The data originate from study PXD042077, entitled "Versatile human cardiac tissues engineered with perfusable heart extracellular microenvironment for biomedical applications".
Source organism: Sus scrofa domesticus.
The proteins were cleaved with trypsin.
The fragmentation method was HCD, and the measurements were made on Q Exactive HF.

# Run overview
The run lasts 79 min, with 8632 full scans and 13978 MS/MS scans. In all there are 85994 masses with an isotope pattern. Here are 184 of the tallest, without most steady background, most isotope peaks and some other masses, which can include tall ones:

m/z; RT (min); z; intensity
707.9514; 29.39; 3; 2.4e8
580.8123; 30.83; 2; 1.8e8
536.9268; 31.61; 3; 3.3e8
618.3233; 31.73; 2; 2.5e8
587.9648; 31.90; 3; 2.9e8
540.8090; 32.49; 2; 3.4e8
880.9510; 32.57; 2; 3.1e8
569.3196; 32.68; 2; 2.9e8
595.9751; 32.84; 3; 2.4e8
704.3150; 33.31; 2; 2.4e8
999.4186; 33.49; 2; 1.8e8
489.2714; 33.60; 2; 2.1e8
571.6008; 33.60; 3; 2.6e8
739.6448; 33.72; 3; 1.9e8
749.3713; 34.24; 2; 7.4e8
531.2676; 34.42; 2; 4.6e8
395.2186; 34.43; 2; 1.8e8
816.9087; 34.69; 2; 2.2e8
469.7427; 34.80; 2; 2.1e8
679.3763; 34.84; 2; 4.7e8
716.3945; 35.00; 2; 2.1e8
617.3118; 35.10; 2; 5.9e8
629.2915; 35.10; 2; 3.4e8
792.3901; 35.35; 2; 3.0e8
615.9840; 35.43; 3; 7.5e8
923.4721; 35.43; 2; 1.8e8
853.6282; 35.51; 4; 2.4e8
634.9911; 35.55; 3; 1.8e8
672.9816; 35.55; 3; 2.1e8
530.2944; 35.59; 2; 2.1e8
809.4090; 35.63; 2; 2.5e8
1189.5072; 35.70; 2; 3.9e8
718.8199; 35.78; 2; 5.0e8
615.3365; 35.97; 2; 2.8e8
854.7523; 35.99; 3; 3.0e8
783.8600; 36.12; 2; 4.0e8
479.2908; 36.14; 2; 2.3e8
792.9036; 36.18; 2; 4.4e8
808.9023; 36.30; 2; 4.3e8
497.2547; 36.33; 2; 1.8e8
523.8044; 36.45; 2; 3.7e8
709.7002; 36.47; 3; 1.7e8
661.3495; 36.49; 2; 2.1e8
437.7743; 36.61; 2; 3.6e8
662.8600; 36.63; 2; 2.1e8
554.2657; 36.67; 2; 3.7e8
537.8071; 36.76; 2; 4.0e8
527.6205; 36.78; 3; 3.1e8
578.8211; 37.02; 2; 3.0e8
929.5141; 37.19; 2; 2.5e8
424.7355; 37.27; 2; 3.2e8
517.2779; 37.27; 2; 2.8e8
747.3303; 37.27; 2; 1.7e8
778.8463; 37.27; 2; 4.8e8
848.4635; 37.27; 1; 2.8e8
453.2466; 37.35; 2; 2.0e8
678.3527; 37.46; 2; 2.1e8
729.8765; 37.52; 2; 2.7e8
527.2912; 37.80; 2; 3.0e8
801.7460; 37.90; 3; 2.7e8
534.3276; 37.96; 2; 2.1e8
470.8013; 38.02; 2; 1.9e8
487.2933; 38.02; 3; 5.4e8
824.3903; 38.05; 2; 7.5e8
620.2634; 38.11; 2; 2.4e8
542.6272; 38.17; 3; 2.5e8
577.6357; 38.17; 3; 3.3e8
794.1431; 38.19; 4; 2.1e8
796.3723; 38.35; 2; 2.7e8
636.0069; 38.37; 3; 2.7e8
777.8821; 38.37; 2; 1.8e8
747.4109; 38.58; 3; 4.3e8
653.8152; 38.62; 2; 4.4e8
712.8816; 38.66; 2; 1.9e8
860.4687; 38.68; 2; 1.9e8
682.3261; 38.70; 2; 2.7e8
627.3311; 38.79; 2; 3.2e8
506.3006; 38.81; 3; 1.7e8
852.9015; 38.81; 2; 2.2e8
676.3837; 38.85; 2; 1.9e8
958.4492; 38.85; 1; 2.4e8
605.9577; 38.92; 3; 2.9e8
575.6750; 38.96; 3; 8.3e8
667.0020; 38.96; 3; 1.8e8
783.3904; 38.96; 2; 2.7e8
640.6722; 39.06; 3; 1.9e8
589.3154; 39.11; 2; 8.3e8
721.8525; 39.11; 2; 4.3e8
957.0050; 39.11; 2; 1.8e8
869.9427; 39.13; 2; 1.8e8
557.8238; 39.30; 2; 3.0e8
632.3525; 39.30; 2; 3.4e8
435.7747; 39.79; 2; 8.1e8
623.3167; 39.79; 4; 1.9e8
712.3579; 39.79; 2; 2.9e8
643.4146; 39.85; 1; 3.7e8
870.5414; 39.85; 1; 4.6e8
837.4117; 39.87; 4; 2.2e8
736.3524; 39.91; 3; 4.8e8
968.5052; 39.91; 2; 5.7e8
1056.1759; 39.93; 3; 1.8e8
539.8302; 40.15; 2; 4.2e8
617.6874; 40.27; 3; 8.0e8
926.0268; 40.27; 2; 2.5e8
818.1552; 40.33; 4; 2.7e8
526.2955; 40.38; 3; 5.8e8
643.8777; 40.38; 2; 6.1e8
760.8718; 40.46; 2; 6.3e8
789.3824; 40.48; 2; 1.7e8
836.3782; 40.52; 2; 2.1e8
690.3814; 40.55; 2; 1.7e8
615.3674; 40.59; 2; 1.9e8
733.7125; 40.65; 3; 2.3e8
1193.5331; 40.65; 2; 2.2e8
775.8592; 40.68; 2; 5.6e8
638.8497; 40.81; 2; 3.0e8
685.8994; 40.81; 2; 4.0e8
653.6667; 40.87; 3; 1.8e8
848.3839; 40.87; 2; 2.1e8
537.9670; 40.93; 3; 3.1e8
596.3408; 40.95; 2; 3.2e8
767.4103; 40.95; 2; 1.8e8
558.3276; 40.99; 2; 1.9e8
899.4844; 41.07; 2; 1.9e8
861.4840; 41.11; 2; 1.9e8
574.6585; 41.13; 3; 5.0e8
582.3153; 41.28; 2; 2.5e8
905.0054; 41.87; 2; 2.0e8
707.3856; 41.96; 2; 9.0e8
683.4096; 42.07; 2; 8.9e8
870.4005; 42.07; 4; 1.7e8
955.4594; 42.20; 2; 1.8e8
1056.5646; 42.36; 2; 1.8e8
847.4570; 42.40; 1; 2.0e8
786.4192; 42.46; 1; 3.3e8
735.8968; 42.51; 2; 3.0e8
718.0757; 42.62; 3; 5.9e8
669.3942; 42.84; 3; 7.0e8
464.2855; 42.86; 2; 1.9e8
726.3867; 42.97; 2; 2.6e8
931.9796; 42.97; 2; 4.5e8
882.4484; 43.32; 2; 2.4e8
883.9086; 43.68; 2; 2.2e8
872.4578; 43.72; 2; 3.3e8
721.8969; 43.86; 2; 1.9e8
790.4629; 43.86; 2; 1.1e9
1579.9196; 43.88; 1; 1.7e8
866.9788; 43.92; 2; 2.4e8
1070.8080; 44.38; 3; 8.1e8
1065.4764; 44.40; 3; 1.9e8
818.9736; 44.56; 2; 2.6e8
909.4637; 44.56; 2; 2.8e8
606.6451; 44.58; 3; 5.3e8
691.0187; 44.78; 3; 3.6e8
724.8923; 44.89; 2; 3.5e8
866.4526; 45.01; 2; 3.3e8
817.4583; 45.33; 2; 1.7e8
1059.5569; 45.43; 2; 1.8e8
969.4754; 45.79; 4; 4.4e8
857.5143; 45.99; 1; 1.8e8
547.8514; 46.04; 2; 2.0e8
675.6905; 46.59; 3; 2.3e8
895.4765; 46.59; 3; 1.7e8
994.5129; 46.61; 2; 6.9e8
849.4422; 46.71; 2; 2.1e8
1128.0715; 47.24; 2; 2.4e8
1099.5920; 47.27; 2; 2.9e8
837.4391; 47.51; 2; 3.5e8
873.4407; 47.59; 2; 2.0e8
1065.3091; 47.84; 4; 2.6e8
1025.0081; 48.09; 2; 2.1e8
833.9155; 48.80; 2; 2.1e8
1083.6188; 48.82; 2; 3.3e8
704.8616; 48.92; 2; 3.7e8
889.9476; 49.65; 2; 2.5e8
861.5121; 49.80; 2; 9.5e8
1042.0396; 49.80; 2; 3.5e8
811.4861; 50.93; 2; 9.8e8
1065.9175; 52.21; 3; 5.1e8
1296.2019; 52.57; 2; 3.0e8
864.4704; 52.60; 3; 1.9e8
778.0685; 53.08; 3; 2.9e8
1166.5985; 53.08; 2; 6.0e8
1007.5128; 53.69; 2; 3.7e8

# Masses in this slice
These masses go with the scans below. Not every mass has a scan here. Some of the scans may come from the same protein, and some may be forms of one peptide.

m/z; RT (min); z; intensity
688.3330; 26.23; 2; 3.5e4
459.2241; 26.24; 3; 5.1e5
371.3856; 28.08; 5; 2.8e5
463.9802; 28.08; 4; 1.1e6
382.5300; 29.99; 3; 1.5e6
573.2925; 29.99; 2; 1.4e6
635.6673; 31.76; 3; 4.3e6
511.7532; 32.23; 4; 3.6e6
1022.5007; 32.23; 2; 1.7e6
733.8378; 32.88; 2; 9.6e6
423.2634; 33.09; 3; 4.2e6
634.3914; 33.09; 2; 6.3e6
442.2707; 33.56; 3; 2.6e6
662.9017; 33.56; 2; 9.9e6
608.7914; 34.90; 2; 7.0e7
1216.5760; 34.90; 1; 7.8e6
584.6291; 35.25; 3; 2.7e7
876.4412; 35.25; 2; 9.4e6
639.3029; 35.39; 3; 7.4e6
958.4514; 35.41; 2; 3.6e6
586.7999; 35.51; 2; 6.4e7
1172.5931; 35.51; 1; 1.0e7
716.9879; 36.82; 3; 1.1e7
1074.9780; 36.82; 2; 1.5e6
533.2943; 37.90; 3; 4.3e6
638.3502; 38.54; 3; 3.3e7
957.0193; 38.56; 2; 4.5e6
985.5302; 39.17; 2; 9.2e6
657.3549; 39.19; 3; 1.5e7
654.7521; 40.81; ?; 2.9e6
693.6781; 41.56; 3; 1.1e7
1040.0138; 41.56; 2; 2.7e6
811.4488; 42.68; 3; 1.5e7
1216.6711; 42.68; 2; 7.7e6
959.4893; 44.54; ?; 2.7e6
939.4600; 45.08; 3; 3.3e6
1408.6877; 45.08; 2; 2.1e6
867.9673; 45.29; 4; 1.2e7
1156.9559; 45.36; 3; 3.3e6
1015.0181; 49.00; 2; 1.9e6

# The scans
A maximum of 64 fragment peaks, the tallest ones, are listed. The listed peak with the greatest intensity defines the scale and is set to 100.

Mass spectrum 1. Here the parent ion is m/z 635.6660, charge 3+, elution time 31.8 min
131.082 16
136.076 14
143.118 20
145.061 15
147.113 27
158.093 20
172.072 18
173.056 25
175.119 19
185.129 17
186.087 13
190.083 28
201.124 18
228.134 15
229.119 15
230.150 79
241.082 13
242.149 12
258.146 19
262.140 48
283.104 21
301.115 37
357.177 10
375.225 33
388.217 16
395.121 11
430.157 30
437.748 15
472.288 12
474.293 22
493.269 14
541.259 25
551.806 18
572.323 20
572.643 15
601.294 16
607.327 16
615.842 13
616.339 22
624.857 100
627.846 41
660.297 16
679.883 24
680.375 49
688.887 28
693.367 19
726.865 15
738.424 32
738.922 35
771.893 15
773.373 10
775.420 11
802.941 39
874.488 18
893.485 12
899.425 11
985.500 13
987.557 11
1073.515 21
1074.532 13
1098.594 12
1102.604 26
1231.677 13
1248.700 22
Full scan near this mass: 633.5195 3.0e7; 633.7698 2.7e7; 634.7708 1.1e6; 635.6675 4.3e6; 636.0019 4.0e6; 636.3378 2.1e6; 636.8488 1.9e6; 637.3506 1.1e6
Top candidate: DGQEVQPGDRVHIVIDK
Certainty: 99%
Source protein: Titin (A0A8D0P1X1)
Labelled peaks: 147.113 y1, 262.140 y2, 375.225 y3, 474.293 y4, 1248.700 y11, 624.857 y11++, 688.887 y12++, 738.424 y13++, 802.941 y14++, 173.056 b2, 301.115 b3, 430.157 b4, 1231.677 y11-NH3, 616.339 y11-NH3++, 679.883 y12-H2O++, 680.375 y12-NH3++, 283.104 b3-H2O, 145.061 a2, 158.093 internal GQ-CO, 186.087 internal GQ, 201.124 internal EV-CO, 228.134 internal VQ, 229.119 internal EV, 357.177 internal QEV, 738.922 y13++ iso1

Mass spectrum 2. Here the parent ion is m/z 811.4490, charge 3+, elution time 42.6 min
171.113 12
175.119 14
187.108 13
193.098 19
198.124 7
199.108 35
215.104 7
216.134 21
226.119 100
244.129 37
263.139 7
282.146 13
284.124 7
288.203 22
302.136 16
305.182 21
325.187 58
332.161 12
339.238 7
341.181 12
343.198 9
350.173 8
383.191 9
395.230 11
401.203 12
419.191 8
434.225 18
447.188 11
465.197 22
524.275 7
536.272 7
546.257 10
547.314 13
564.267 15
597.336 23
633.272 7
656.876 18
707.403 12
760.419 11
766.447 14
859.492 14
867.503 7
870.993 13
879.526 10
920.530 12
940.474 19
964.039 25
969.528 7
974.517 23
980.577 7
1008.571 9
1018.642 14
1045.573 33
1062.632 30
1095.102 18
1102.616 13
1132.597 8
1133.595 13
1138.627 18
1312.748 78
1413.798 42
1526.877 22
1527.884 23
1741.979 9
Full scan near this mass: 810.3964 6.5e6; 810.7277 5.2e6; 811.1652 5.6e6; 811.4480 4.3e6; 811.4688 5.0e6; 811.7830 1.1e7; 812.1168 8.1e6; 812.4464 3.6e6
Top candidate: (cam)-VSVYSVDVITPLKDVNVIEGTK
Certainty: 85%
Other candidates: other (15%)
Source protein: Titin (A0A8D0P1X1)
Labelled peaks: 305.182 y3, 434.225 y4, 547.314 y5, 760.419 y7, 859.492 y8, 974.517 y9, 1102.616 y10, 1312.748 y12, 656.876 y12++, 1413.798 y13, 707.403 y13++, 1526.877 y14, 870.993 y16++, 920.530 y17++, 964.039 y18++, 1045.573 y19++, 1095.102 y20++, 1138.627 y21++, 244.129 b2, 343.198 b3, 226.119 b2-H2O, 325.187 b3-H2O, 216.134 a2, 171.113 internal TP-CO, 187.108 internal SV, 199.108 internal TP, 215.104 internal VD, 263.139 internal VY, 284.124 internal SVD-H2O, 302.136 internal SVD, 332.161 internal SVY-H2O, 339.238 internal PLK, 350.173 internal SVY, 401.203 internal SVDV, 465.197 internal YSVD, 1527.884 y14 iso1

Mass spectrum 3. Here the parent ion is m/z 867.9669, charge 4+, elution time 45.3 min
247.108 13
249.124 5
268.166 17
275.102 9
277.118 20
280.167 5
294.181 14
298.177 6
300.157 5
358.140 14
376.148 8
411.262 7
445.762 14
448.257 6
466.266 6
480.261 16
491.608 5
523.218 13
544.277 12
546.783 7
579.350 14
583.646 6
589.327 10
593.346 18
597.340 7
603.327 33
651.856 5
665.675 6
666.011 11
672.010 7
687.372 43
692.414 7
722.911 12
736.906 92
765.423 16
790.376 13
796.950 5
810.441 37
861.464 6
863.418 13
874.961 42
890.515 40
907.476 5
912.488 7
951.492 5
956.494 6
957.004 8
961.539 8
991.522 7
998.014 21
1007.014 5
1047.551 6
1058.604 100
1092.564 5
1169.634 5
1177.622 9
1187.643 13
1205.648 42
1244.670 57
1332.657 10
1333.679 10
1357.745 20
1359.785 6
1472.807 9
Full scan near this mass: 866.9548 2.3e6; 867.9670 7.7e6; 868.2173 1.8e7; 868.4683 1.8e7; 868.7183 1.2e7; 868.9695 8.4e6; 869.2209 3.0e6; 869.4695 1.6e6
Top candidate: TLKPVHC(cam)AQGLPAVFEYTVLGEPAPTVLWFK
Certainty: 99%
Source protein: Titin (A0A8D0P1X1)
Labelled peaks: 294.181 y2, 480.261 y3, 593.346 y4, 692.414 y5, 890.515 y7, 445.762 y7++, 1058.604 y9, 1187.643 y10, 1244.670 y11, 1357.745 y12, 907.476 b8, 1092.564 b10, 546.783 b10++, 1205.648 b11, 603.327 b11++, 651.856 b12++, 687.372 b13++, 1472.807 b14, 736.906 b14++, 491.608 b14+++, 810.441 b15++, 874.961 b16++, 583.646 b16+++, 956.494 b17++, 1007.014 b18++, 1169.634 y10-H2O, 998.014 b18-H2O++, 1047.551 b19-H2O++, 249.124 internal FE-CO, 268.166 internal GLP, 277.118 internal FE, 280.167 internal PTV-H2O, 298.177 internal PTV, 300.157 internal LGE, 411.262 internal PTVL, 466.266 internal PAPTV, 544.277 internal PAVFE, 579.350 internal PAPTVL, 597.340 internal PTVLW, 957.004 b17++ iso1

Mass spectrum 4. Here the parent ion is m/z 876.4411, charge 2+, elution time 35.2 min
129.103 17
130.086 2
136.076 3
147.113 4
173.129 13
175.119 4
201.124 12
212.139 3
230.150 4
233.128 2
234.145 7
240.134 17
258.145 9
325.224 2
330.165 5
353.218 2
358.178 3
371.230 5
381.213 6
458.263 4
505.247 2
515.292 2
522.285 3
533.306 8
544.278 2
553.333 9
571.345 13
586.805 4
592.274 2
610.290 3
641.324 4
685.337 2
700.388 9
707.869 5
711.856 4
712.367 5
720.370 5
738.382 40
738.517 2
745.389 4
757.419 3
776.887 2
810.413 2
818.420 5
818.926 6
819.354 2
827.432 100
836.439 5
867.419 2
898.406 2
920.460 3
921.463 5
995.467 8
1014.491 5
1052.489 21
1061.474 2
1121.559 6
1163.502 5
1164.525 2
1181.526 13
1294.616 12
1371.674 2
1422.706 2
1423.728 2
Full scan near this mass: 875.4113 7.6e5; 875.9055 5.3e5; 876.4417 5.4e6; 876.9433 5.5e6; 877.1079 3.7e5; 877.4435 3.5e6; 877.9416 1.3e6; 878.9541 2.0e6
Top candidate: SLEKLEGPC(cam)PPYFSK
Certainty: 99%
Source protein: Titin (A0A8D0P1X1)
Labelled peaks: 147.113 y1, 234.145 y2, 381.213 y3, 544.278 y4, 641.324 y5, 738.382 y6, 898.406 y7, 995.467 y8, 1052.489 y9, 1181.526 y10, 1294.616 y11, 1422.706 y12, 711.856 y12++, 201.124 b2, 330.165 b3, 458.263 b4, 571.345 b5, 700.388 b6, 757.419 b7, 1014.491 b9, 1371.674 b12, 129.103 y1-H2O, 130.086 y1-NH3, 720.370 y6-H2O, 553.333 b5-H2O, 173.129 a2, 230.150 internal EK-CO, 240.134 internal EK-H2O, 258.145 internal EK, 353.218 internal LEK-H2O, 358.178 internal PPY, 371.230 internal LEK, 505.247 internal PPYF, 592.274 internal PPYFS, 136.076 imm Y

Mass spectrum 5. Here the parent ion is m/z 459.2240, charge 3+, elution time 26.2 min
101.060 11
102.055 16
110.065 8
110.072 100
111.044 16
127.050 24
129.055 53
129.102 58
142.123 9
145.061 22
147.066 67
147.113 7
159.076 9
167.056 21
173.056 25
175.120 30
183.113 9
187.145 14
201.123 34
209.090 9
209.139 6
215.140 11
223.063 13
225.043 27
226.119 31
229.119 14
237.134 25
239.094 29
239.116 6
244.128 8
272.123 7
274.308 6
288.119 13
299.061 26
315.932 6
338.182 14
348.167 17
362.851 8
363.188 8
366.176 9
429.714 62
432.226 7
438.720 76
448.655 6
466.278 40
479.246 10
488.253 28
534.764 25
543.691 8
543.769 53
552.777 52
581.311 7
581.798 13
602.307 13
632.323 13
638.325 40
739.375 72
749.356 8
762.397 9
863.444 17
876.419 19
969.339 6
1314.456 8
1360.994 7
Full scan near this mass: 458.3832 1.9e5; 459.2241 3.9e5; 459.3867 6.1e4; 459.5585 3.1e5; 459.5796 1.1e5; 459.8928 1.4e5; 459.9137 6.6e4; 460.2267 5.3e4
Top candidate: DGVEVHTGDKYR
Certainty: 99%
Source protein: Titin (A0A8D0P1X1)
Labelled peaks: 175.120 y1, 338.182 y2, 466.278 y3, 581.311 y4, 638.325 y5, 739.375 y6, 876.419 y7, 438.720 y7++, 488.253 y8++, 552.777 y9++, 602.307 y10++, 173.056 b2, 272.123 b3, 429.714 y7-H2O++, 479.246 y8-H2O++, 543.769 y9-H2O++, 145.061 a2, 244.128 a3, 159.076 internal TG, 201.123 internal VE-CO, 209.139 internal VH-CO, 229.119 internal VE, 237.134 internal VH, 239.116 internal HT, 348.167 internal EVH-H2O, 366.176 internal EVH, 102.055 imm E, 110.072 imm H

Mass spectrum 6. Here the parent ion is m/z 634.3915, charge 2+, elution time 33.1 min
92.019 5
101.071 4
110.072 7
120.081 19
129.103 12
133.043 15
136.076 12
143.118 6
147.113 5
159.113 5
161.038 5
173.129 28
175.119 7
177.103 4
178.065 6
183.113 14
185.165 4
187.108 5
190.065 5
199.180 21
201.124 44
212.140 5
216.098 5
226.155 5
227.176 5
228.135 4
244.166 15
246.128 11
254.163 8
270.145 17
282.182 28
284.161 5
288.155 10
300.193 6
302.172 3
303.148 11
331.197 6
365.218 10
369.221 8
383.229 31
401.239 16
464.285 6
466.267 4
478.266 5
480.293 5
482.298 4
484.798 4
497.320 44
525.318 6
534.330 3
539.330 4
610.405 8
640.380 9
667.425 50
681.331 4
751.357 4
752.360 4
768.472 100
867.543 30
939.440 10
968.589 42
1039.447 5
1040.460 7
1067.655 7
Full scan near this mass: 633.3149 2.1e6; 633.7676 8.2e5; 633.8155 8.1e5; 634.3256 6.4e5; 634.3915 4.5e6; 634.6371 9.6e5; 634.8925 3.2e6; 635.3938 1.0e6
Top candidate: LSVTVTGIPRPK
Certainty: 99%
Source protein: Titin (A0A8D0P1X1)
Labelled peaks: 147.113 y1, 244.166 y2, 497.320 y4, 610.405 y5, 667.425 y6, 768.472 y7, 867.543 y8, 968.589 y9, 484.798 y9++, 1067.655 y10, 534.330 y10++, 201.124 b2, 300.193 b3, 401.239 b4, 129.103 y1-H2O, 226.155 y2-H2O, 480.293 y4-NH3, 183.113 b2-H2O, 282.182 b3-H2O, 383.229 b4-H2O, 482.298 b5-H2O, 173.129 a2, 159.113 internal SV-CO, 187.108 internal SV, 254.163 internal PR, 270.145 internal SVT-H2O, 284.161 internal TVT-H2O, 288.155 internal SVT, 302.172 internal TVT

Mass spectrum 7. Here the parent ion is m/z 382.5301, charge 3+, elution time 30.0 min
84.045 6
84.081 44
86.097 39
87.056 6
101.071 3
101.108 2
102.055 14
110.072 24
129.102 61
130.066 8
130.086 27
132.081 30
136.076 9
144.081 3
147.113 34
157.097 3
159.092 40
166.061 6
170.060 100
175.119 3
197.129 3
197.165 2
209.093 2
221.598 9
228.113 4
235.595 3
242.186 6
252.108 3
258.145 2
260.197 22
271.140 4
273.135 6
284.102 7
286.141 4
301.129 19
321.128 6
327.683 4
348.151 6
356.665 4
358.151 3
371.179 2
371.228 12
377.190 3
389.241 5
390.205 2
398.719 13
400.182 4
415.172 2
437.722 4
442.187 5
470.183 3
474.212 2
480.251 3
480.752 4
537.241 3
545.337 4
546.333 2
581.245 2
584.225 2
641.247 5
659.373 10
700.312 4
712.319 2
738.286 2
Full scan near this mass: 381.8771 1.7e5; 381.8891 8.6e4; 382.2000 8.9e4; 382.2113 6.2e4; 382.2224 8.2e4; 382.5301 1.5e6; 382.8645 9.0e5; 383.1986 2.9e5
Top candidate: WYHNGVELK
Certainty: 99%
Source protein: Titin (A0A8D0P1X1)
Labelled peaks: 147.113 y1, 260.197 y2, 389.241 y3, 659.373 y6, 398.719 y7++, 480.251 y8++, 301.129 b4++, 129.102 y1-H2O, 130.086 y1-NH3, 242.186 y2-H2O, 371.228 y3-H2O, 390.205 y7-NH3++, 584.225 b4-NH3, 641.247 b5-NH3, 321.128 b5-NH3++, 157.097 internal GV, 252.108 internal HN, 271.140 internal NGV, 286.141 internal GVE, 400.182 internal NGVE, 415.172 internal YHN, 84.045 imm E-H2O, 84.081 imm K-NH3, 86.097 imm L/I, 87.056 imm N, 101.108 imm K, 102.055 imm E, 110.072 imm H, 136.076 imm Y, 159.092 imm W

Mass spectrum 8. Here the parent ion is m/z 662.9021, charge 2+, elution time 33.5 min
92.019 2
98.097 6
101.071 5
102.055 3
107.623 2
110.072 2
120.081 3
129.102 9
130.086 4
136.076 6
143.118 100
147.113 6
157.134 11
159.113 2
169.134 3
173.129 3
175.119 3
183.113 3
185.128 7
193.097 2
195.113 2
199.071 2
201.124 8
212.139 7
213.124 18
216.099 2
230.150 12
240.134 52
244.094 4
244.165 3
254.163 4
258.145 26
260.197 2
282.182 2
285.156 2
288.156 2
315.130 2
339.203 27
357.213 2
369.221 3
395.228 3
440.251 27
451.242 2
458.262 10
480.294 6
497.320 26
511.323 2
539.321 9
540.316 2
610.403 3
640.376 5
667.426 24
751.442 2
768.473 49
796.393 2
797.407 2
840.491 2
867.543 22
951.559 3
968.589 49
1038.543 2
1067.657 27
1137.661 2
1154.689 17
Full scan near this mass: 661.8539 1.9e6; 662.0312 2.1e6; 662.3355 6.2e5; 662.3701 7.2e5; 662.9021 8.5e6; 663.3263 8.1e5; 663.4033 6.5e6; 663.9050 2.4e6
Relative to scan 6, this peptide measures about 57.02 Da heavier. Shared peaks include that scan's y2, y4, y5, y6, y7, y8, y9 and y10. Moved by the same mass: scan 6's b2 to 258.145, b3 to 357.213, b4 to 458.262.
Top candidate: (cam)-LSVTVTGIPRPK
Certainty: 85%
Other candidates: other (15%)
Source protein: Titin (A0A8D0P1X1)
Labelled peaks: 147.113 y1, 244.165 y2, 497.320 y4, 610.403 y5, 667.426 y6, 768.473 y7, 867.543 y8, 968.589 y9, 1067.657 y10, 1154.689 y11, 258.145 b2, 357.213 b3, 458.262 b4, 129.102 y1-H2O, 130.086 y1-NH3, 480.294 y4-NH3, 751.442 y7-NH3, 951.559 y9-NH3, 1137.661 y11-NH3, 240.134 b2-H2O, 339.203 b3-H2O, 440.251 b4-H2O, 539.321 b5-H2O, 143.118 a1, 230.150 a2, 173.129 internal VT-CO, 183.113 internal VT-H2O, 201.124 internal VT, 254.163 internal PR, 288.156 internal SVT

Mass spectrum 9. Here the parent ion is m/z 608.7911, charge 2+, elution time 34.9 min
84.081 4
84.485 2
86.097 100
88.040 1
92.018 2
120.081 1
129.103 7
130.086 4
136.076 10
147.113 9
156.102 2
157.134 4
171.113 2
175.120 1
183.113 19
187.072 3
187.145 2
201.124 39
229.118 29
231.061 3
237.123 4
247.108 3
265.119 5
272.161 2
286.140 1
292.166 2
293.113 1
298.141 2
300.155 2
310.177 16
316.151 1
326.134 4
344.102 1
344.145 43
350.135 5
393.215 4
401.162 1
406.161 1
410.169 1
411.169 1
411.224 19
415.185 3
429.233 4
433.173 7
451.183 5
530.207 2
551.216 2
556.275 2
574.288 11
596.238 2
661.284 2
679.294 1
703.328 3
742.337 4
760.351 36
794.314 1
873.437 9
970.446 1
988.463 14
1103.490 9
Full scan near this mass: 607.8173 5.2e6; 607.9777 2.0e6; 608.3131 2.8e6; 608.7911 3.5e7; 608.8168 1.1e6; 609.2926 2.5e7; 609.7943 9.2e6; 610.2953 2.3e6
Top candidate: LDDIGEYTYK
Certainty: 99%
Source protein: Titin (A0A8D0P1X1)
Labelled peaks: 147.113 y1, 310.177 y2, 411.224 y3, 574.288 y4, 703.328 y5, 760.351 y6, 873.437 y7, 988.463 y8, 1103.490 y9, 229.118 b2, 344.145 b3, 129.103 y1-H2O, 130.086 y1-NH3, 292.166 y2-H2O, 393.215 y3-H2O, 556.275 y4-H2O, 742.337 y6-H2O, 970.446 y8-H2O, 326.134 b3-H2O, 201.124 a2, 316.151 a3, 171.113 internal IG, 187.072 internal GE, 231.061 internal DD, 237.123 internal YT-CO, 247.108 internal YT-H2O, 265.119 internal YT, 286.140 internal DIG, 293.113 internal EY, 300.155 internal IGE, 350.135 internal GEY, 415.185 internal DIGE, 451.183 internal GEYT, 84.081 imm K-NH3, 86.097 imm L/I, 88.040 imm D, 136.076 imm Y

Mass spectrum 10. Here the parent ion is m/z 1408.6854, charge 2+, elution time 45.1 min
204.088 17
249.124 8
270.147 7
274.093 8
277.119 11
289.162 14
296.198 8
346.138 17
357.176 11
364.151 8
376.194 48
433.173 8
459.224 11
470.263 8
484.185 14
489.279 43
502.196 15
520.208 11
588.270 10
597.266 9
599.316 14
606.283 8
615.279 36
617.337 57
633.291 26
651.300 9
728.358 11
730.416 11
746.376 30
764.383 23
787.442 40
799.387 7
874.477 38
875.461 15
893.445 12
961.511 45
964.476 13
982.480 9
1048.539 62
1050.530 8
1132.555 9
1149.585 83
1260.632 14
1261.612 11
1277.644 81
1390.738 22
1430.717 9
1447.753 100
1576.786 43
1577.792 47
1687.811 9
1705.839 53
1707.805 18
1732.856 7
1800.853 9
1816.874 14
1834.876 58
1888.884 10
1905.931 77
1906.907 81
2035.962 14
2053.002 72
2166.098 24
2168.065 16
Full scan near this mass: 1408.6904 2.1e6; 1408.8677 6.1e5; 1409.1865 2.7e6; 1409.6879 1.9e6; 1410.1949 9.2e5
Top candidate: EFSSSLLFAEEEGLQTSSSGLQLSNR
Certainty: 99%
Source protein: Titin (A0A8D0P1X1)
Labelled peaks: 289.162 y2, 376.194 y3, 489.279 y4, 617.337 y5, 730.416 y6, 787.442 y7, 874.477 y8, 961.511 y9, 1048.539 y10, 1149.585 y11, 1277.644 y12, 1390.738 y13, 1447.753 y14, 1576.786 y15, 1705.839 y16, 1834.876 y17, 1905.931 y18, 2053.002 y19, 277.119 b2, 364.151 b3, 651.300 b6, 764.383 b7, 982.480 b9, 1132.555 y11-NH3, 1260.632 y12-NH3, 1430.717 y14-NH3, 1687.811 y16-H2O, 1816.874 y17-H2O, 1888.884 y18-NH3, 2035.962 y19-NH3, 1261.612 y24-H2O++, 346.138 b3-H2O, 433.173 b4-H2O, 520.208 b5-H2O, 633.291 b6-H2O, 746.376 b7-H2O, 893.445 b8-H2O, 964.476 b9-H2O, 249.124 a2, 1577.792 y15 iso1

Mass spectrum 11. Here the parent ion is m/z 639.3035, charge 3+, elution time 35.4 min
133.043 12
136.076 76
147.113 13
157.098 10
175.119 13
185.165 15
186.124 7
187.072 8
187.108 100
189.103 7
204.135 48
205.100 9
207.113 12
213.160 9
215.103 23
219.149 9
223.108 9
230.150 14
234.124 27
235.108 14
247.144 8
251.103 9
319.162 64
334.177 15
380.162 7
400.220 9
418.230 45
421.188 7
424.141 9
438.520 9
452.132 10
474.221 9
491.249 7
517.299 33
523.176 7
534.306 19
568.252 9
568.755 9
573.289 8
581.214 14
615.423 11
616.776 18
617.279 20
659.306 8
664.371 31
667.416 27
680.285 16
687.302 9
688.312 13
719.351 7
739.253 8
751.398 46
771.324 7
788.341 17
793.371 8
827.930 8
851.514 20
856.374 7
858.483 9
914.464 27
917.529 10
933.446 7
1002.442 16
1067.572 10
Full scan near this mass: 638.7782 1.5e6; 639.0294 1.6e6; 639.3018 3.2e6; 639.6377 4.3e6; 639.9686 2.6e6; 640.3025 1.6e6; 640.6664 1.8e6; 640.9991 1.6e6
Top candidate: DVTKEDQGEYSFVVDGK
Certainty: 99%
Source protein: Titin (A0A8D0P1X1)
Labelled peaks: 147.113 y1, 204.135 y2, 319.162 y3, 418.230 y4, 517.299 y5, 664.371 y6, 751.398 y7, 914.464 y8, 215.103 b2, 573.289 b5, 688.312 b6, 1002.442 b9, 186.124 y2-H2O, 400.220 y4-H2O, 856.374 b8-NH3, 187.108 a2, 187.072 internal GE, 207.113 internal SF-CO, 219.149 internal FV-CO, 223.108 internal YS-CO, 230.150 internal TK, 235.108 internal SF, 247.144 internal FV, 251.103 internal YS, 334.177 internal SFV, 474.221 internal TKED, 136.076 imm Y

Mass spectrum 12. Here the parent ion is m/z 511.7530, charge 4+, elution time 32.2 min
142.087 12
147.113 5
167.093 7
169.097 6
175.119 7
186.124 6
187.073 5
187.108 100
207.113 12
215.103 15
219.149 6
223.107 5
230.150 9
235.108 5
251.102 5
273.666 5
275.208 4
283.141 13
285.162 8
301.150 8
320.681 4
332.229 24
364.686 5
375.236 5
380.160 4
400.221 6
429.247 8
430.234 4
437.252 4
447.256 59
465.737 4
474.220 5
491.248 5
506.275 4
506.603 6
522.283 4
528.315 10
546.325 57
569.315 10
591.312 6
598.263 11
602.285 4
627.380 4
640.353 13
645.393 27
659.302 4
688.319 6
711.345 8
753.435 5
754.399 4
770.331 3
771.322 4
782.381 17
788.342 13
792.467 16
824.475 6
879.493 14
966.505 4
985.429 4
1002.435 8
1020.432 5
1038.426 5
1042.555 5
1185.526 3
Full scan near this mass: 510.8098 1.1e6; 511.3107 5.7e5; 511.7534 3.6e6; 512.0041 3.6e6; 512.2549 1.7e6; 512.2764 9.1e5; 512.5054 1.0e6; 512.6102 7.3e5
Relative to scan 11, this peptide measures about 128.09 Da heavier. Shared peaks include scan 11's b2, b6, b9 and y1. Moved by the same mass: that scan's y2 to 332.229 (y3 here), y3 to 447.256 (y4 here), y4 to 546.325 (y5 here), y5 to 645.393 (y6 here), y6 to 792.467 (y7 here).
Top candidate: DVTKEDQGEYSFVVDGKK
Certainty: 99%
Source protein: Titin (A0A8D0P1X1)
Labelled peaks: 147.113 y1, 275.208 y2, 332.229 y3, 447.256 y4, 546.325 y5, 273.666 y5++, 645.393 y6, 792.467 y7, 879.493 y8, 1042.555 y9, 215.103 b2, 688.319 b6, 1002.435 b9, 429.247 y4-H2O, 430.234 y4-NH3, 528.315 y5-H2O, 627.380 y6-H2O, 187.108 a2, 186.124 internal GK, 187.073 internal GE, 207.113 internal SF-CO, 223.107 internal YS-CO, 230.150 internal TK, 235.108 internal SF, 251.102 internal YS, 301.150 internal DGK, 400.221 internal VDGK, 474.220 internal TKED

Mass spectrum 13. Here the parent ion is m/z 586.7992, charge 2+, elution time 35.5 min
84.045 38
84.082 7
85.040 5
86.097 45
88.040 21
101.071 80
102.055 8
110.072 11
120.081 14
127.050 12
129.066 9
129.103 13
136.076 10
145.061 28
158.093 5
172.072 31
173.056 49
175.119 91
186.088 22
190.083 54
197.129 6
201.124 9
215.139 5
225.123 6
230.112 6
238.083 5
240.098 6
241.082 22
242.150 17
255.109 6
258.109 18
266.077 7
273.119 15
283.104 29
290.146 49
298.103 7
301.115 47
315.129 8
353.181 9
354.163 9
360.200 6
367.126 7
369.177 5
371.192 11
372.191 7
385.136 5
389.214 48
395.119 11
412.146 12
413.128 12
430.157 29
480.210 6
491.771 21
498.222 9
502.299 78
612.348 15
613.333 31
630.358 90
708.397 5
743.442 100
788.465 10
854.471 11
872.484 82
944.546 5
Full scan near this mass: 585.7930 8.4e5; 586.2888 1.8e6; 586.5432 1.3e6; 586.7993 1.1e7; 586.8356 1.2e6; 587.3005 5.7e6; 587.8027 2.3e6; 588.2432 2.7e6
Top candidate: DGQELQLVDR
Certainty: 99%
Source protein: Titin (A0A8D0P1X1)
Labelled peaks: 175.119 y1, 290.146 y2, 389.214 y3, 502.299 y4, 630.358 y5, 743.442 y6, 872.484 y7, 173.056 b2, 301.115 b3, 430.157 b4, 158.093 y1-NH3, 372.191 y3-NH3, 612.348 y5-H2O, 613.333 y5-NH3, 854.471 y7-H2O, 491.771 y8-H2O++, 283.104 b3-H2O, 412.146 b4-H2O, 413.128 b4-NH3, 88.040 a1, 145.061 a2, 273.119 a3, 186.088 internal GQ, 230.112 internal QE-CO, 240.098 internal QE-H2O, 242.150 internal LQ, 258.109 internal QE, 315.129 internal GQE, 353.181 internal QEL-H2O, 371.192 internal QEL, 84.045 imm E-H2O, 86.097 imm L/I, 101.071 imm Q, 102.055 imm E

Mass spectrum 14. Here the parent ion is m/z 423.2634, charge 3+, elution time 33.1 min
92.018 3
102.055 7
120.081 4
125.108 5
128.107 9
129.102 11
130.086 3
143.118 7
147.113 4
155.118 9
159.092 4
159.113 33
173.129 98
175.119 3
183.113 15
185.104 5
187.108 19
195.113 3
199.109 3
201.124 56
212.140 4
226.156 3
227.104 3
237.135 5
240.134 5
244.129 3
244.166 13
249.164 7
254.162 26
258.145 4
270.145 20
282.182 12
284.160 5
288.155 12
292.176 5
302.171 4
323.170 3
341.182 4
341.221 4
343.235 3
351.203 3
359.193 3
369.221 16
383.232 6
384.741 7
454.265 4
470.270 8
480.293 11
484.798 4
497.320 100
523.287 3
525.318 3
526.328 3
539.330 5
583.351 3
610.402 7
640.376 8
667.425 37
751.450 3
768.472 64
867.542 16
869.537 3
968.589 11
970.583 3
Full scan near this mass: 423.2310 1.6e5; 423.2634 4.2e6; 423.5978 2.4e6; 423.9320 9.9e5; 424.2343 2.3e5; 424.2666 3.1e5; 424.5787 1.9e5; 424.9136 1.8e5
The same neutral mass as scan 6, at another charge and at about the same time. The peaks in common include that scan's y2, y4, y5, y6, y7, y8, y9 and y9++.
Top candidate: LSVTVTGIPRPK
Certainty: 99%
Source protein: Titin (A0A8D0P1X1)
Labelled peaks: 147.113 y1, 244.166 y2, 497.320 y4, 249.164 y4++, 610.402 y5, 667.425 y6, 768.472 y7, 384.741 y7++, 867.542 y8, 968.589 y9, 484.798 y9++, 201.124 b2, 129.102 y1-H2O, 130.086 y1-NH3, 226.156 y2-H2O, 480.293 y4-NH3, 751.450 y7-NH3, 183.113 b2-H2O, 282.182 b3-H2O, 383.232 b4-H2O, 583.351 b6-H2O, 173.129 a2, 159.113 internal SV-CO, 187.108 internal SV, 240.134 internal VTG-H2O, 254.162 internal PR, 258.145 internal VTG, 270.145 internal SVT-H2O, 284.160 internal TVT-H2O, 288.155 internal SVT, 302.171 internal TVT, 359.193 internal TVTG

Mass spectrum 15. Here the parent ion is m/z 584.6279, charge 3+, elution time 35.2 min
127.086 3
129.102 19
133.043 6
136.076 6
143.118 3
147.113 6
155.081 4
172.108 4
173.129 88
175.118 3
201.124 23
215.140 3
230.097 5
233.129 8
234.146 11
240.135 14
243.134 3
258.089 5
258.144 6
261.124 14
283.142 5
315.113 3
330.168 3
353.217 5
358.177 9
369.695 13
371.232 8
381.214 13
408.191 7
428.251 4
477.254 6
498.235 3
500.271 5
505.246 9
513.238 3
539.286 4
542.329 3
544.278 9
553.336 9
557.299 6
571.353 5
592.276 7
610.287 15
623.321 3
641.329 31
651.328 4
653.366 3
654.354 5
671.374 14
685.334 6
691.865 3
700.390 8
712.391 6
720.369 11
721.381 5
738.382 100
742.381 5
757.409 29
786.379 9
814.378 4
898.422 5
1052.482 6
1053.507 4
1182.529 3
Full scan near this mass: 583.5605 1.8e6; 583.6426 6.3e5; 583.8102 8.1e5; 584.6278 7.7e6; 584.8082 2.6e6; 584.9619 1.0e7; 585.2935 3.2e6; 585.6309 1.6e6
Same neutral mass as scan 4, in a different charge state and at about the same time. Recurring here: that scan's y1, y2, y3, y4, y5, y6, y7 and y9.
Top candidate: SLEKLEGPC(cam)PPYFSK
Certainty: 99%
Source protein: Titin (A0A8D0P1X1)
Labelled peaks: 147.113 y1, 234.146 y2, 381.214 y3, 544.278 y4, 641.329 y5, 738.382 y6, 369.695 y6++, 898.422 y7, 498.235 y8++, 1052.482 y9, 201.124 b2, 330.168 b3, 571.353 b5, 700.390 b6, 757.409 b7, 129.102 y1-H2O, 623.321 y5-H2O, 720.369 y6-H2O, 553.336 b5-H2O, 173.129 a2, 127.086 internal GP-CO, 155.081 internal GP, 215.140 internal LE-CO, 230.097 internal PC(cam)-CO, 233.129 internal PY-CO, 240.135 internal EK-H2O, 243.134 internal LE, 258.089 internal PC(cam), 258.144 internal EK, 261.124 internal PY, 315.113 internal GPC(cam), 353.217 internal LEK-H2O, 358.177 internal PPY, 371.232 internal LEK, 408.191 internal PYF, 428.251 internal KLEG, 500.271 internal EKLE, 505.246 internal PPYF, 592.276 internal PPYFS, 133.043 imm C(cam), 136.076 imm Y

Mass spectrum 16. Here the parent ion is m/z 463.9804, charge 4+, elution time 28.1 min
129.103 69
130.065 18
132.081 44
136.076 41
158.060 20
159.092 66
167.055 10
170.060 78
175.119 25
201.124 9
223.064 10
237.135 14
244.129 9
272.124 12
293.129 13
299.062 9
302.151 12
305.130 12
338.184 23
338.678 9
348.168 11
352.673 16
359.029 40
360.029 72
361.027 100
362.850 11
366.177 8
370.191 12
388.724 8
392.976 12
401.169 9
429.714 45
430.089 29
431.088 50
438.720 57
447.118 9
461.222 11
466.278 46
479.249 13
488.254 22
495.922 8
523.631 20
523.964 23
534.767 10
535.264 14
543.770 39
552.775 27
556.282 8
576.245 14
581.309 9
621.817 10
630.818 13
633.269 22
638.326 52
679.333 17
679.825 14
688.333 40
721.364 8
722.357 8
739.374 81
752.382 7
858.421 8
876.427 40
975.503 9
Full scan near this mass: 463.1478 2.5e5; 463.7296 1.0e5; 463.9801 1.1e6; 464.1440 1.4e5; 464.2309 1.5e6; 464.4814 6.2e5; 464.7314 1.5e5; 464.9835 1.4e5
Compared with scan 5, the neutral mass is about 477.24 Da heavier. The peaks in common include that scan's y3, y4, y5, y6, y7, y7++, y8++ and y9++.
Top candidate: WYKDGVEVHTGDKYR
Certainty: 99%
Source protein: Titin (A0A8D0P1X1)
Labelled peaks: 175.119 y1, 338.184 y2, 466.278 y3, 581.309 y4, 638.326 y5, 739.374 y6, 370.191 y6++, 876.427 y7, 438.720 y7++, 975.503 y8, 488.254 y8++, 552.775 y9++, 630.818 y11++, 688.333 y12++, 752.382 y13++, 556.282 y14+++, 721.364 y6-H2O, 858.421 y7-H2O, 429.714 y7-H2O++, 479.249 y8-H2O++, 543.770 y9-H2O++, 621.817 y11-H2O++, 679.333 y12-H2O++, 679.825 y12-NH3++, 461.222 b3-NH3, 576.245 b4-NH3, 633.269 b5-NH3, 366.177 b6-H2O++, 237.135 internal VH, 244.129 internal KD, 272.124 internal DGV, 401.169 internal DGVE, 136.076 imm Y, 159.092 imm W

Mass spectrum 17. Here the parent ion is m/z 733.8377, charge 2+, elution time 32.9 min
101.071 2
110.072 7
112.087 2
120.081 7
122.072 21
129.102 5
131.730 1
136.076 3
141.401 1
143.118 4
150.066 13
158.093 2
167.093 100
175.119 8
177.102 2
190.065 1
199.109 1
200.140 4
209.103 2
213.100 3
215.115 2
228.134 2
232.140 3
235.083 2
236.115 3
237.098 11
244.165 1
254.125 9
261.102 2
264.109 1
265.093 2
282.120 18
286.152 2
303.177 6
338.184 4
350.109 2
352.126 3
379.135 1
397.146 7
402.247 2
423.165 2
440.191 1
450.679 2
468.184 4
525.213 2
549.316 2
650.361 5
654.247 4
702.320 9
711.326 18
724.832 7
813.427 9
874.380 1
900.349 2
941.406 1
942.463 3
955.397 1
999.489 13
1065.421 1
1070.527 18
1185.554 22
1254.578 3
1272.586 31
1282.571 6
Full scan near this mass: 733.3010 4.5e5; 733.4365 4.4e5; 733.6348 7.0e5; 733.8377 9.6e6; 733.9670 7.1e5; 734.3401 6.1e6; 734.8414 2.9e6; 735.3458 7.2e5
Top candidate: (cam)-HSDAGEYTFVAGR
Certainty: 45%
Other candidates: H(cam)SDAGEYTFVAGR (45%)
Localization is not certain.
Source protein: Titin (A0A8D0P1X1)
Labelled peaks (top candidate): 175.119 y1, 232.140 y2, 303.177 y3, 402.247 y4, 549.316 y5, 650.361 y6, 813.427 y7, 942.463 y8, 999.489 y9, 1070.527 y10, 1185.554 y11, 1272.586 y12, 282.120 b2, 397.146 b3, 468.184 b4, 654.247 b6, 1065.421 b9, 158.093 y1-NH3, 215.115 y2-NH3, 286.152 y3-NH3, 1254.578 y12-H2O, 264.109 b2-H2O, 379.135 b3-H2O, 900.349 b8-H2O, 450.679 b8-H2O++, 167.093 a1, 254.125 a2, 440.191 a4, 724.832 parent-H2O++, 228.134 internal VAG, 110.072 imm H, 112.087 imm R-NH3, 120.081 imm F, 136.076 imm Y

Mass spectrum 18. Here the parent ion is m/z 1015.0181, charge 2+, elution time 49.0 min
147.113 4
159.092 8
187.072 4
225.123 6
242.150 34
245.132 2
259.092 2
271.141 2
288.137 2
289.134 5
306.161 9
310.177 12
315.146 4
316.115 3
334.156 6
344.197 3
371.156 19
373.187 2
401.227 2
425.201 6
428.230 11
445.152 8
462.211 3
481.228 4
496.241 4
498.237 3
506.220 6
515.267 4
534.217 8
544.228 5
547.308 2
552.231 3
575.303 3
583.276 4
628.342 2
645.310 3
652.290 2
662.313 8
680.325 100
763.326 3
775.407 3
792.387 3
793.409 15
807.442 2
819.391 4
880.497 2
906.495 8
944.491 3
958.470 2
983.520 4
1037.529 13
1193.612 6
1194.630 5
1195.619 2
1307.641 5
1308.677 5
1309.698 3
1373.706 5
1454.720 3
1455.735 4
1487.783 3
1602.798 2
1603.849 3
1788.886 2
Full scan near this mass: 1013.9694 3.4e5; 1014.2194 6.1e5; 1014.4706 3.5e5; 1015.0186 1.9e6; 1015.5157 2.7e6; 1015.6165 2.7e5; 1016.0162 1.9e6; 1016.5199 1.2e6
Top candidate: IQWFFNGVMLIPSADYK
Certainty: 99%
Source protein: Titin (A0A8D0P1X1)
Labelled peaks: 147.113 y1, 310.177 y2, 425.201 y3, 496.241 y4, 583.276 y5, 680.325 y6, 793.409 y7, 906.495 y8, 1037.529 y9, 1193.612 y11, 1307.641 y12, 1454.720 y13, 958.470 y16++, 242.150 b2, 428.230 b3, 575.303 b4, 662.313 y6-H2O, 775.407 y7-H2O, 792.387 y14-H2O++, 225.123 b2-NH3, 819.391 b6-NH3, 245.132 internal ML, 271.141 internal NGV, 288.137 internal GVM, 306.161 internal WF-CO, 315.146 internal QW, 334.156 internal WF, 344.197 internal VML, 371.156 internal PSAD, 462.211 internal QWF, 534.217 internal PSADY, 159.092 imm W, 1455.735 y13 iso1
Likely interfering peptide: DAEEVISQTIHTIADM(ox)IK, charge 2, m/z 1015.51; its peaks: 187.072 b2, 316.115 b3, 544.228 b5, 944.491 y8, 1373.706 y12

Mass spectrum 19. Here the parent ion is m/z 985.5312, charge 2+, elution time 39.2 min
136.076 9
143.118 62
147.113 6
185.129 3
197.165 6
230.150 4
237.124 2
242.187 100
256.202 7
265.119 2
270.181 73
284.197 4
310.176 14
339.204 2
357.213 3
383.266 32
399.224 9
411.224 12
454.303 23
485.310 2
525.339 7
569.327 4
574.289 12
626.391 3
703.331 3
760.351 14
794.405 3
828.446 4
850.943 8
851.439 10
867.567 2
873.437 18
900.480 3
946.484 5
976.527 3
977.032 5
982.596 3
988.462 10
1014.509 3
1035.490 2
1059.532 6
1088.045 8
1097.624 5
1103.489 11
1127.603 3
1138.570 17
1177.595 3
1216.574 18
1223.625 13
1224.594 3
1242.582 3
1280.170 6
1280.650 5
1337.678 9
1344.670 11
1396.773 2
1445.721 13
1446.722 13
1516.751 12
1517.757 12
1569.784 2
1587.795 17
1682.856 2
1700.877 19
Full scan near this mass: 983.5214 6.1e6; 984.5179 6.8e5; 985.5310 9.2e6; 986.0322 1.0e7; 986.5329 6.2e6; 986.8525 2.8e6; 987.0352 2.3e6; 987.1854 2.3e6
Against scan 9, this peptide measures about 753.48 Da heavier. Shared peaks include that scan's y2, y3, y4, y5, y6, y7, y8 and y9. Shifted by that mass: scan 9's b2 to 982.596 (b9 here), b3 to 1097.624 (b10 here).
Top candidate: (cam)-LVIAATKLDDIGEYTYK
Certainty: 85%
Other candidates: other (15%)
Source protein: Titin (A0A8D0P1X1)
Labelled peaks: 147.113 y1, 310.176 y2, 411.224 y3, 574.289 y4, 703.331 y5, 760.351 y6, 873.437 y7, 988.462 y8, 1103.489 y9, 1216.574 y10, 1344.670 y11, 1445.721 y12, 1516.751 y13, 1587.795 y14, 794.405 y14++, 1700.877 y15, 850.943 y15++, 900.480 y16++, 270.181 b2, 383.266 b3, 454.303 b4, 525.339 b5, 626.391 b6, 867.567 b8, 982.596 b9, 1097.624 b10, 1396.773 b13, 1569.784 y14-H2O, 1682.856 y15-H2O, 143.118 a1, 242.187 a2, 976.527 parent-H2O++, 185.129 internal IA, 230.150 internal TK, 237.124 internal YT-CO, 265.119 internal YT, 284.197 internal VIA, 357.213 internal KLD, 136.076 imm Y, 851.439 y15++ iso1, 977.032 parent-H2O++ iso1, 1446.722 y12 iso1, 1517.757 y13 iso1

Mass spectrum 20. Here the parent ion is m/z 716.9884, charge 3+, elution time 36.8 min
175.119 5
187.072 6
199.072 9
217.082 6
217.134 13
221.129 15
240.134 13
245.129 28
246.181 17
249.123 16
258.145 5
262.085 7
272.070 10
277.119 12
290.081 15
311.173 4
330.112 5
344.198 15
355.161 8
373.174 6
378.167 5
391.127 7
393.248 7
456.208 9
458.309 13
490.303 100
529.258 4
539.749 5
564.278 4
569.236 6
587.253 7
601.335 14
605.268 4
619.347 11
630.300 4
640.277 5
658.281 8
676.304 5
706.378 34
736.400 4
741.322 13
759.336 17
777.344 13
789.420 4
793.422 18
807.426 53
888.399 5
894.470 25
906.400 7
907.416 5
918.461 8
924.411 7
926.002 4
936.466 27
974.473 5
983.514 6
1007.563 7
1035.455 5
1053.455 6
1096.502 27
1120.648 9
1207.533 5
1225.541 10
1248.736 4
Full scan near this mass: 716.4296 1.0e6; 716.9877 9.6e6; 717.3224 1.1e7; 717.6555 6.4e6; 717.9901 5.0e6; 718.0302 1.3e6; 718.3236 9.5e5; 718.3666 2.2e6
Top candidate: EKDTMATFEC(cam)ETSEPFVK
Certainty: 99%
Source protein: Titin (A0A8D0P1X1)
Labelled peaks: 246.181 y2, 393.248 y3, 490.303 y4, 619.347 y5, 706.378 y6, 807.426 y7, 936.466 y8, 1096.502 y9, 1225.541 y10, 258.145 b2, 373.174 b3, 605.268 b5, 676.304 b6, 777.344 b7, 924.411 b8, 1053.455 b9, 601.335 y5-H2O, 789.420 y7-H2O, 918.461 y8-H2O, 539.749 y9-H2O++, 1207.533 y10-H2O, 240.134 b2-H2O, 355.161 b3-H2O, 456.208 b4-H2O, 587.253 b5-H2O, 658.281 b6-H2O, 759.336 b7-H2O, 906.400 b8-H2O, 1035.455 b9-H2O, 199.072 internal DT-H2O, 217.082 internal DT, 217.134 internal PF-CO, 221.129 internal TF-CO, 245.129 internal PF, 249.123 internal TF, 262.085 internal EC(cam)-CO, 272.070 internal EC(cam)-H2O, 277.119 internal FE, 290.081 internal EC(cam), 344.198 internal PFV, 378.167 internal TFE, 391.127 internal C(cam)ET

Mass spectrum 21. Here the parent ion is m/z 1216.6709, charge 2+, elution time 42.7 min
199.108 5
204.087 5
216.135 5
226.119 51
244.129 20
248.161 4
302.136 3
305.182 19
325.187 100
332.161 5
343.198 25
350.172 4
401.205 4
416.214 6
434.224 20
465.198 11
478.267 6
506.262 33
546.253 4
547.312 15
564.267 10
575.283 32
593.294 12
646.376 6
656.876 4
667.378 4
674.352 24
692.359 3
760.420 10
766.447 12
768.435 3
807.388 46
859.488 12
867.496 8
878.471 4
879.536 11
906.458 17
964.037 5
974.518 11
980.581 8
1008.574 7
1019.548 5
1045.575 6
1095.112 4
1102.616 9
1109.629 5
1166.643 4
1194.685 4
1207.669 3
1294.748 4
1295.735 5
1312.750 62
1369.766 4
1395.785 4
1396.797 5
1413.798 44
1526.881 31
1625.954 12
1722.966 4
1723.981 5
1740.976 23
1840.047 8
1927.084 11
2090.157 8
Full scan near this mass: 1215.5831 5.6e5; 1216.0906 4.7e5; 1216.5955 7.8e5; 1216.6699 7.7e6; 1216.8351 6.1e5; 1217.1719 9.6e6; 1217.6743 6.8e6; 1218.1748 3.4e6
The same neutral mass as scan 2, in a different charge state and at about the same time. Shared peaks include that scan's y10, y12, y12++, y13, y14, y18++, y19++ and y20++.
Top candidate: (cam)-VSVYSVDVITPLKDVNVIEGTK
Certainty: 75%
Other candidates: other (25%)
Source protein: Titin (A0A8D0P1X1), if the peptide is right
Labelled peaks: 248.161 y2, 305.182 y3, 434.224 y4, 547.312 y5, 646.376 y6, 760.420 y7, 859.488 y8, 974.518 y9, 1102.616 y10, 1312.750 y12, 656.876 y12++, 1413.798 y13, 1526.881 y14, 1625.954 y15, 1740.976 y16, 1840.047 y17, 1927.084 y18, 964.037 y18++, 2090.157 y19, 1045.575 y19++, 1095.112 y20++, 244.129 b2, 343.198 b3, 506.262 b4, 593.294 b5, 692.359 b6, 807.388 b7, 906.458 b8, 1019.548 b9, 416.214 y4-H2O, 1294.748 y12-H2O, 1395.785 y13-H2O, 1722.966 y16-H2O, 226.119 b2-H2O, 325.187 b3-H2O, 575.283 b5-H2O, 674.352 b6-H2O, 216.135 a2, 478.267 a4, 1207.669 parent-H2O++, 199.108 internal TP, 302.136 internal SVD, 332.161 internal SVY-H2O, 350.172 internal SVY, 401.205 internal SVDV, 465.198 internal YSVD, 667.378 internal PLKDVN, 1396.797 y13-H2O iso1, 1723.981 y16-H2O iso1

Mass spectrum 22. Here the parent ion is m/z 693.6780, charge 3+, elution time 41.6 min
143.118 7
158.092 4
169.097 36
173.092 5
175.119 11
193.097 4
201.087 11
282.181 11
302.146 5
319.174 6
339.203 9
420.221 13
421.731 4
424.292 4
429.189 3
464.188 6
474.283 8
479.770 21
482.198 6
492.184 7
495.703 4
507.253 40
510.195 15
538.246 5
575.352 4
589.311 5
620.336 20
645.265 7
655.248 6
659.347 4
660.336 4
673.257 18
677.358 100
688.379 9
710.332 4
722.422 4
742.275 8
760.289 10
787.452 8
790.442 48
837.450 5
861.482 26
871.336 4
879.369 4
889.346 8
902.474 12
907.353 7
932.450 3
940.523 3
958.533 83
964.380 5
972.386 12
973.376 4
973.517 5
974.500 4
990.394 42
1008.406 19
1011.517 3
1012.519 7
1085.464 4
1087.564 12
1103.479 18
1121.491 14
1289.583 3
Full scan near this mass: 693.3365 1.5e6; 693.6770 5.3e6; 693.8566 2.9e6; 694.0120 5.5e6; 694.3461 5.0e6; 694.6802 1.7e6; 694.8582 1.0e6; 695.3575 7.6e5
Top candidate: EDAGHYSFTIPALGLSTSGR
Certainty: 98%
Source protein: Titin (A0A8D0P1X1)
Labelled peaks: 175.119 y1, 319.174 y3, 420.221 y4, 507.253 y5, 620.336 y6, 677.358 y7, 790.442 y8, 861.482 y9, 958.533 y10, 479.770 y10++, 510.195 b5, 673.257 b6, 760.289 b7, 907.353 b8, 1008.406 b9, 1121.491 b10, 1289.583 b12, 158.092 y1-NH3, 302.146 y3-NH3, 659.347 y7-H2O, 660.336 y7-NH3, 940.523 y10-H2O, 492.184 b5-H2O, 655.248 b6-H2O, 742.275 b7-H2O, 889.346 b8-H2O, 990.394 b9-H2O, 495.703 b9-H2O++, 1103.479 b10-H2O, 482.198 a5, 645.265 a6, 879.369 a8, 169.097 internal PA, 282.181 internal IPA, 339.203 internal PALG, 429.189 internal AGHY

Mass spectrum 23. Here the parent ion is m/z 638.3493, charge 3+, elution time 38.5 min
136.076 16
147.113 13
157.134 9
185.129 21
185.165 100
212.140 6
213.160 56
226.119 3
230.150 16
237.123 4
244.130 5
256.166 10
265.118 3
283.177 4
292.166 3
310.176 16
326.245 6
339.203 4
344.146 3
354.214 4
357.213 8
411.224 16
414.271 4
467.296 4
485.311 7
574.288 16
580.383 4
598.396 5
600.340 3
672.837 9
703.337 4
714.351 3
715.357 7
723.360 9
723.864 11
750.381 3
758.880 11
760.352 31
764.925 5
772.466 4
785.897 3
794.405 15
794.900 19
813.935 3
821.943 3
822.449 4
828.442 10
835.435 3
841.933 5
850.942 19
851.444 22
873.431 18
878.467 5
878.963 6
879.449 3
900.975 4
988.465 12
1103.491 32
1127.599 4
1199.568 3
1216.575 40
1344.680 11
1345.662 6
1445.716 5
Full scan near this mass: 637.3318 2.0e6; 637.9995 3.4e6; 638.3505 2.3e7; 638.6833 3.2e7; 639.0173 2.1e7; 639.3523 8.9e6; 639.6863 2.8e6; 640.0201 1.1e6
Compared with scan 19, the neutral mass is about 57.02 Da lighter. The peaks in common include scan 19's y7, y8, y9, y10, y11, y12, y14++ and y15++. Moved by the same mass: that scan's b2 to 213.160, b3 to 326.245.
Top candidate: LVIAATKLDDIGEYTYK
Certainty: 99%
Source protein: Titin (A0A8D0P1X1)
Labelled peaks: 147.113 y1, 310.176 y2, 411.224 y3, 574.288 y4, 703.337 y5, 760.352 y6, 873.431 y7, 988.465 y8, 1103.491 y9, 1216.575 y10, 1344.680 y11, 672.837 y11++, 1445.716 y12, 723.360 y12++, 758.880 y13++, 794.405 y14++, 850.942 y15++, 213.160 b2, 326.245 b3, 292.166 y2-H2O, 714.351 y12-H2O++, 841.933 y15-H2O++, 185.165 a2, 157.134 internal IA-CO, 185.129 internal IA, 212.140 internal TK-H2O, 226.119 internal AAT-H2O, 230.150 internal TK, 237.123 internal YT-CO, 244.130 internal AAT, 256.166 internal IAA, 265.118 internal YT, 344.146 internal LDD, 357.213 internal KLD, 414.271 internal ATKL, 136.076 imm Y, 723.864 y12++ iso1, 794.900 y14++ iso1, 851.444 y15++ iso1

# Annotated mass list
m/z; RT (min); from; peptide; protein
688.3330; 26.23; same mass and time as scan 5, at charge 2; DGVEVHTGDKYR; Titin (A0A8D0P1X1)
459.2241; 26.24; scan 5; DGVEVHTGDKYR; Titin (A0A8D0P1X1)
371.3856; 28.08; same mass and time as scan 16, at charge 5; WYKDGVEVHTGDKYR; Titin (A0A8D0P1X1)
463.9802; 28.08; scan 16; WYKDGVEVHTGDKYR; Titin (A0A8D0P1X1)
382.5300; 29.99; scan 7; WYHNGVELK; Titin (A0A8D0P1X1)
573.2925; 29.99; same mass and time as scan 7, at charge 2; WYHNGVELK; Titin (A0A8D0P1X1)
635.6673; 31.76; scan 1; DGQEVQPGDRVHIVIDK; Titin (A0A8D0P1X1)
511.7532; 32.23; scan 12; DVTKEDQGEYSFVVDGKK; Titin (A0A8D0P1X1)
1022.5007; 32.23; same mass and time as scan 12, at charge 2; DVTKEDQGEYSFVVDGKK; Titin (A0A8D0P1X1)
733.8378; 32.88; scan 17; (cam)-HSDAGEYTFVAGR (site uncertain); Titin (A0A8D0P1X1)
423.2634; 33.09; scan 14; LSVTVTGIPRPK; Titin (A0A8D0P1X1)
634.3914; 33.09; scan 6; LSVTVTGIPRPK; Titin (A0A8D0P1X1)
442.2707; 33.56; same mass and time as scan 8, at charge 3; (cam)-LSVTVTGIPRPK; Titin (A0A8D0P1X1)
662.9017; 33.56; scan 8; (cam)-LSVTVTGIPRPK; Titin (A0A8D0P1X1)
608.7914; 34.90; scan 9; LDDIGEYTYK; Titin (A0A8D0P1X1)
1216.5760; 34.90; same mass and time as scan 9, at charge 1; LDDIGEYTYK; Titin (A0A8D0P1X1)
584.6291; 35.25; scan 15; SLEKLEGPC(cam)PPYFSK; Titin (A0A8D0P1X1)
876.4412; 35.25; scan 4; SLEKLEGPC(cam)PPYFSK; Titin (A0A8D0P1X1)
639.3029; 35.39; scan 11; DVTKEDQGEYSFVVDGK; Titin (A0A8D0P1X1)
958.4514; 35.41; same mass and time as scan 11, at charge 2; DVTKEDQGEYSFVVDGK; Titin (A0A8D0P1X1)
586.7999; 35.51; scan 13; DGQELQLVDR; Titin (A0A8D0P1X1)
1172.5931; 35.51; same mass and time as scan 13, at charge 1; DGQELQLVDR; Titin (A0A8D0P1X1)
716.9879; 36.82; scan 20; EKDTMATFEC(cam)ETSEPFVK; Titin (A0A8D0P1X1)
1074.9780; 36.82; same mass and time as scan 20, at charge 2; EKDTMATFEC(cam)ETSEPFVK; Titin (A0A8D0P1X1)
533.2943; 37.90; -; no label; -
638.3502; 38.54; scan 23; LVIAATKLDDIGEYTYK; Titin (A0A8D0P1X1)
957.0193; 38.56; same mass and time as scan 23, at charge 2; LVIAATKLDDIGEYTYK; Titin (A0A8D0P1X1)
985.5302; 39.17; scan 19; (cam)-LVIAATKLDDIGEYTYK; Titin (A0A8D0P1X1)
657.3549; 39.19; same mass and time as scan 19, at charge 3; (cam)-LVIAATKLDDIGEYTYK; Titin (A0A8D0P1X1)
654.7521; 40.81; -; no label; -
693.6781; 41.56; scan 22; EDAGHYSFTIPALGLSTSGR; Titin (A0A8D0P1X1)
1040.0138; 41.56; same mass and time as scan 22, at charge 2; EDAGHYSFTIPALGLSTSGR; Titin (A0A8D0P1X1)
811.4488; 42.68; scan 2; (cam)-VSVYSVDVITPLKDVNVIEGTK; Titin (A0A8D0P1X1)
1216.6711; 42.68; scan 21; (cam)-VSVYSVDVITPLKDVNVIEGTK (uncertain); Titin (A0A8D0P1X1), if the peptide is right
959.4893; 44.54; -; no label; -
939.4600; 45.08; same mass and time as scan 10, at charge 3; EFSSSLLFAEEEGLQTSSSGLQLSNR; Titin (A0A8D0P1X1)
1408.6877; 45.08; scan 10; EFSSSLLFAEEEGLQTSSSGLQLSNR; Titin (A0A8D0P1X1)
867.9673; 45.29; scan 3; TLKPVHC(cam)AQGLPAVFEYTVLGEPAPTVLWFK; Titin (A0A8D0P1X1)
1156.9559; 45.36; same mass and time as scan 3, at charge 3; TLKPVHC(cam)AQGLPAVFEYTVLGEPAPTVLWFK; Titin (A0A8D0P1X1)
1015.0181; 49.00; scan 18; IQWFFNGVMLIPSADYK; Titin (A0A8D0P1X1)

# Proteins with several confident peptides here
- Scans 1, 2, 3, 4, 5, 6, 7, 8, 9, 10, 11, 12, 13, 14, 15, 16, 17, 18, 19, 20, 22 and 23: 18 peptides of Titin (A0A8D0P1X1). These scans cover residues 2137-2154, 2157-2171, 2249-2257, 2277-2294, 2341-2357, 2370-2411, 2626-2642, 3043-3052, 3162-3174, 3525-3550, 3595-3623 and 3682-3727 of its 27034 residues. Scan 21 may belong here too.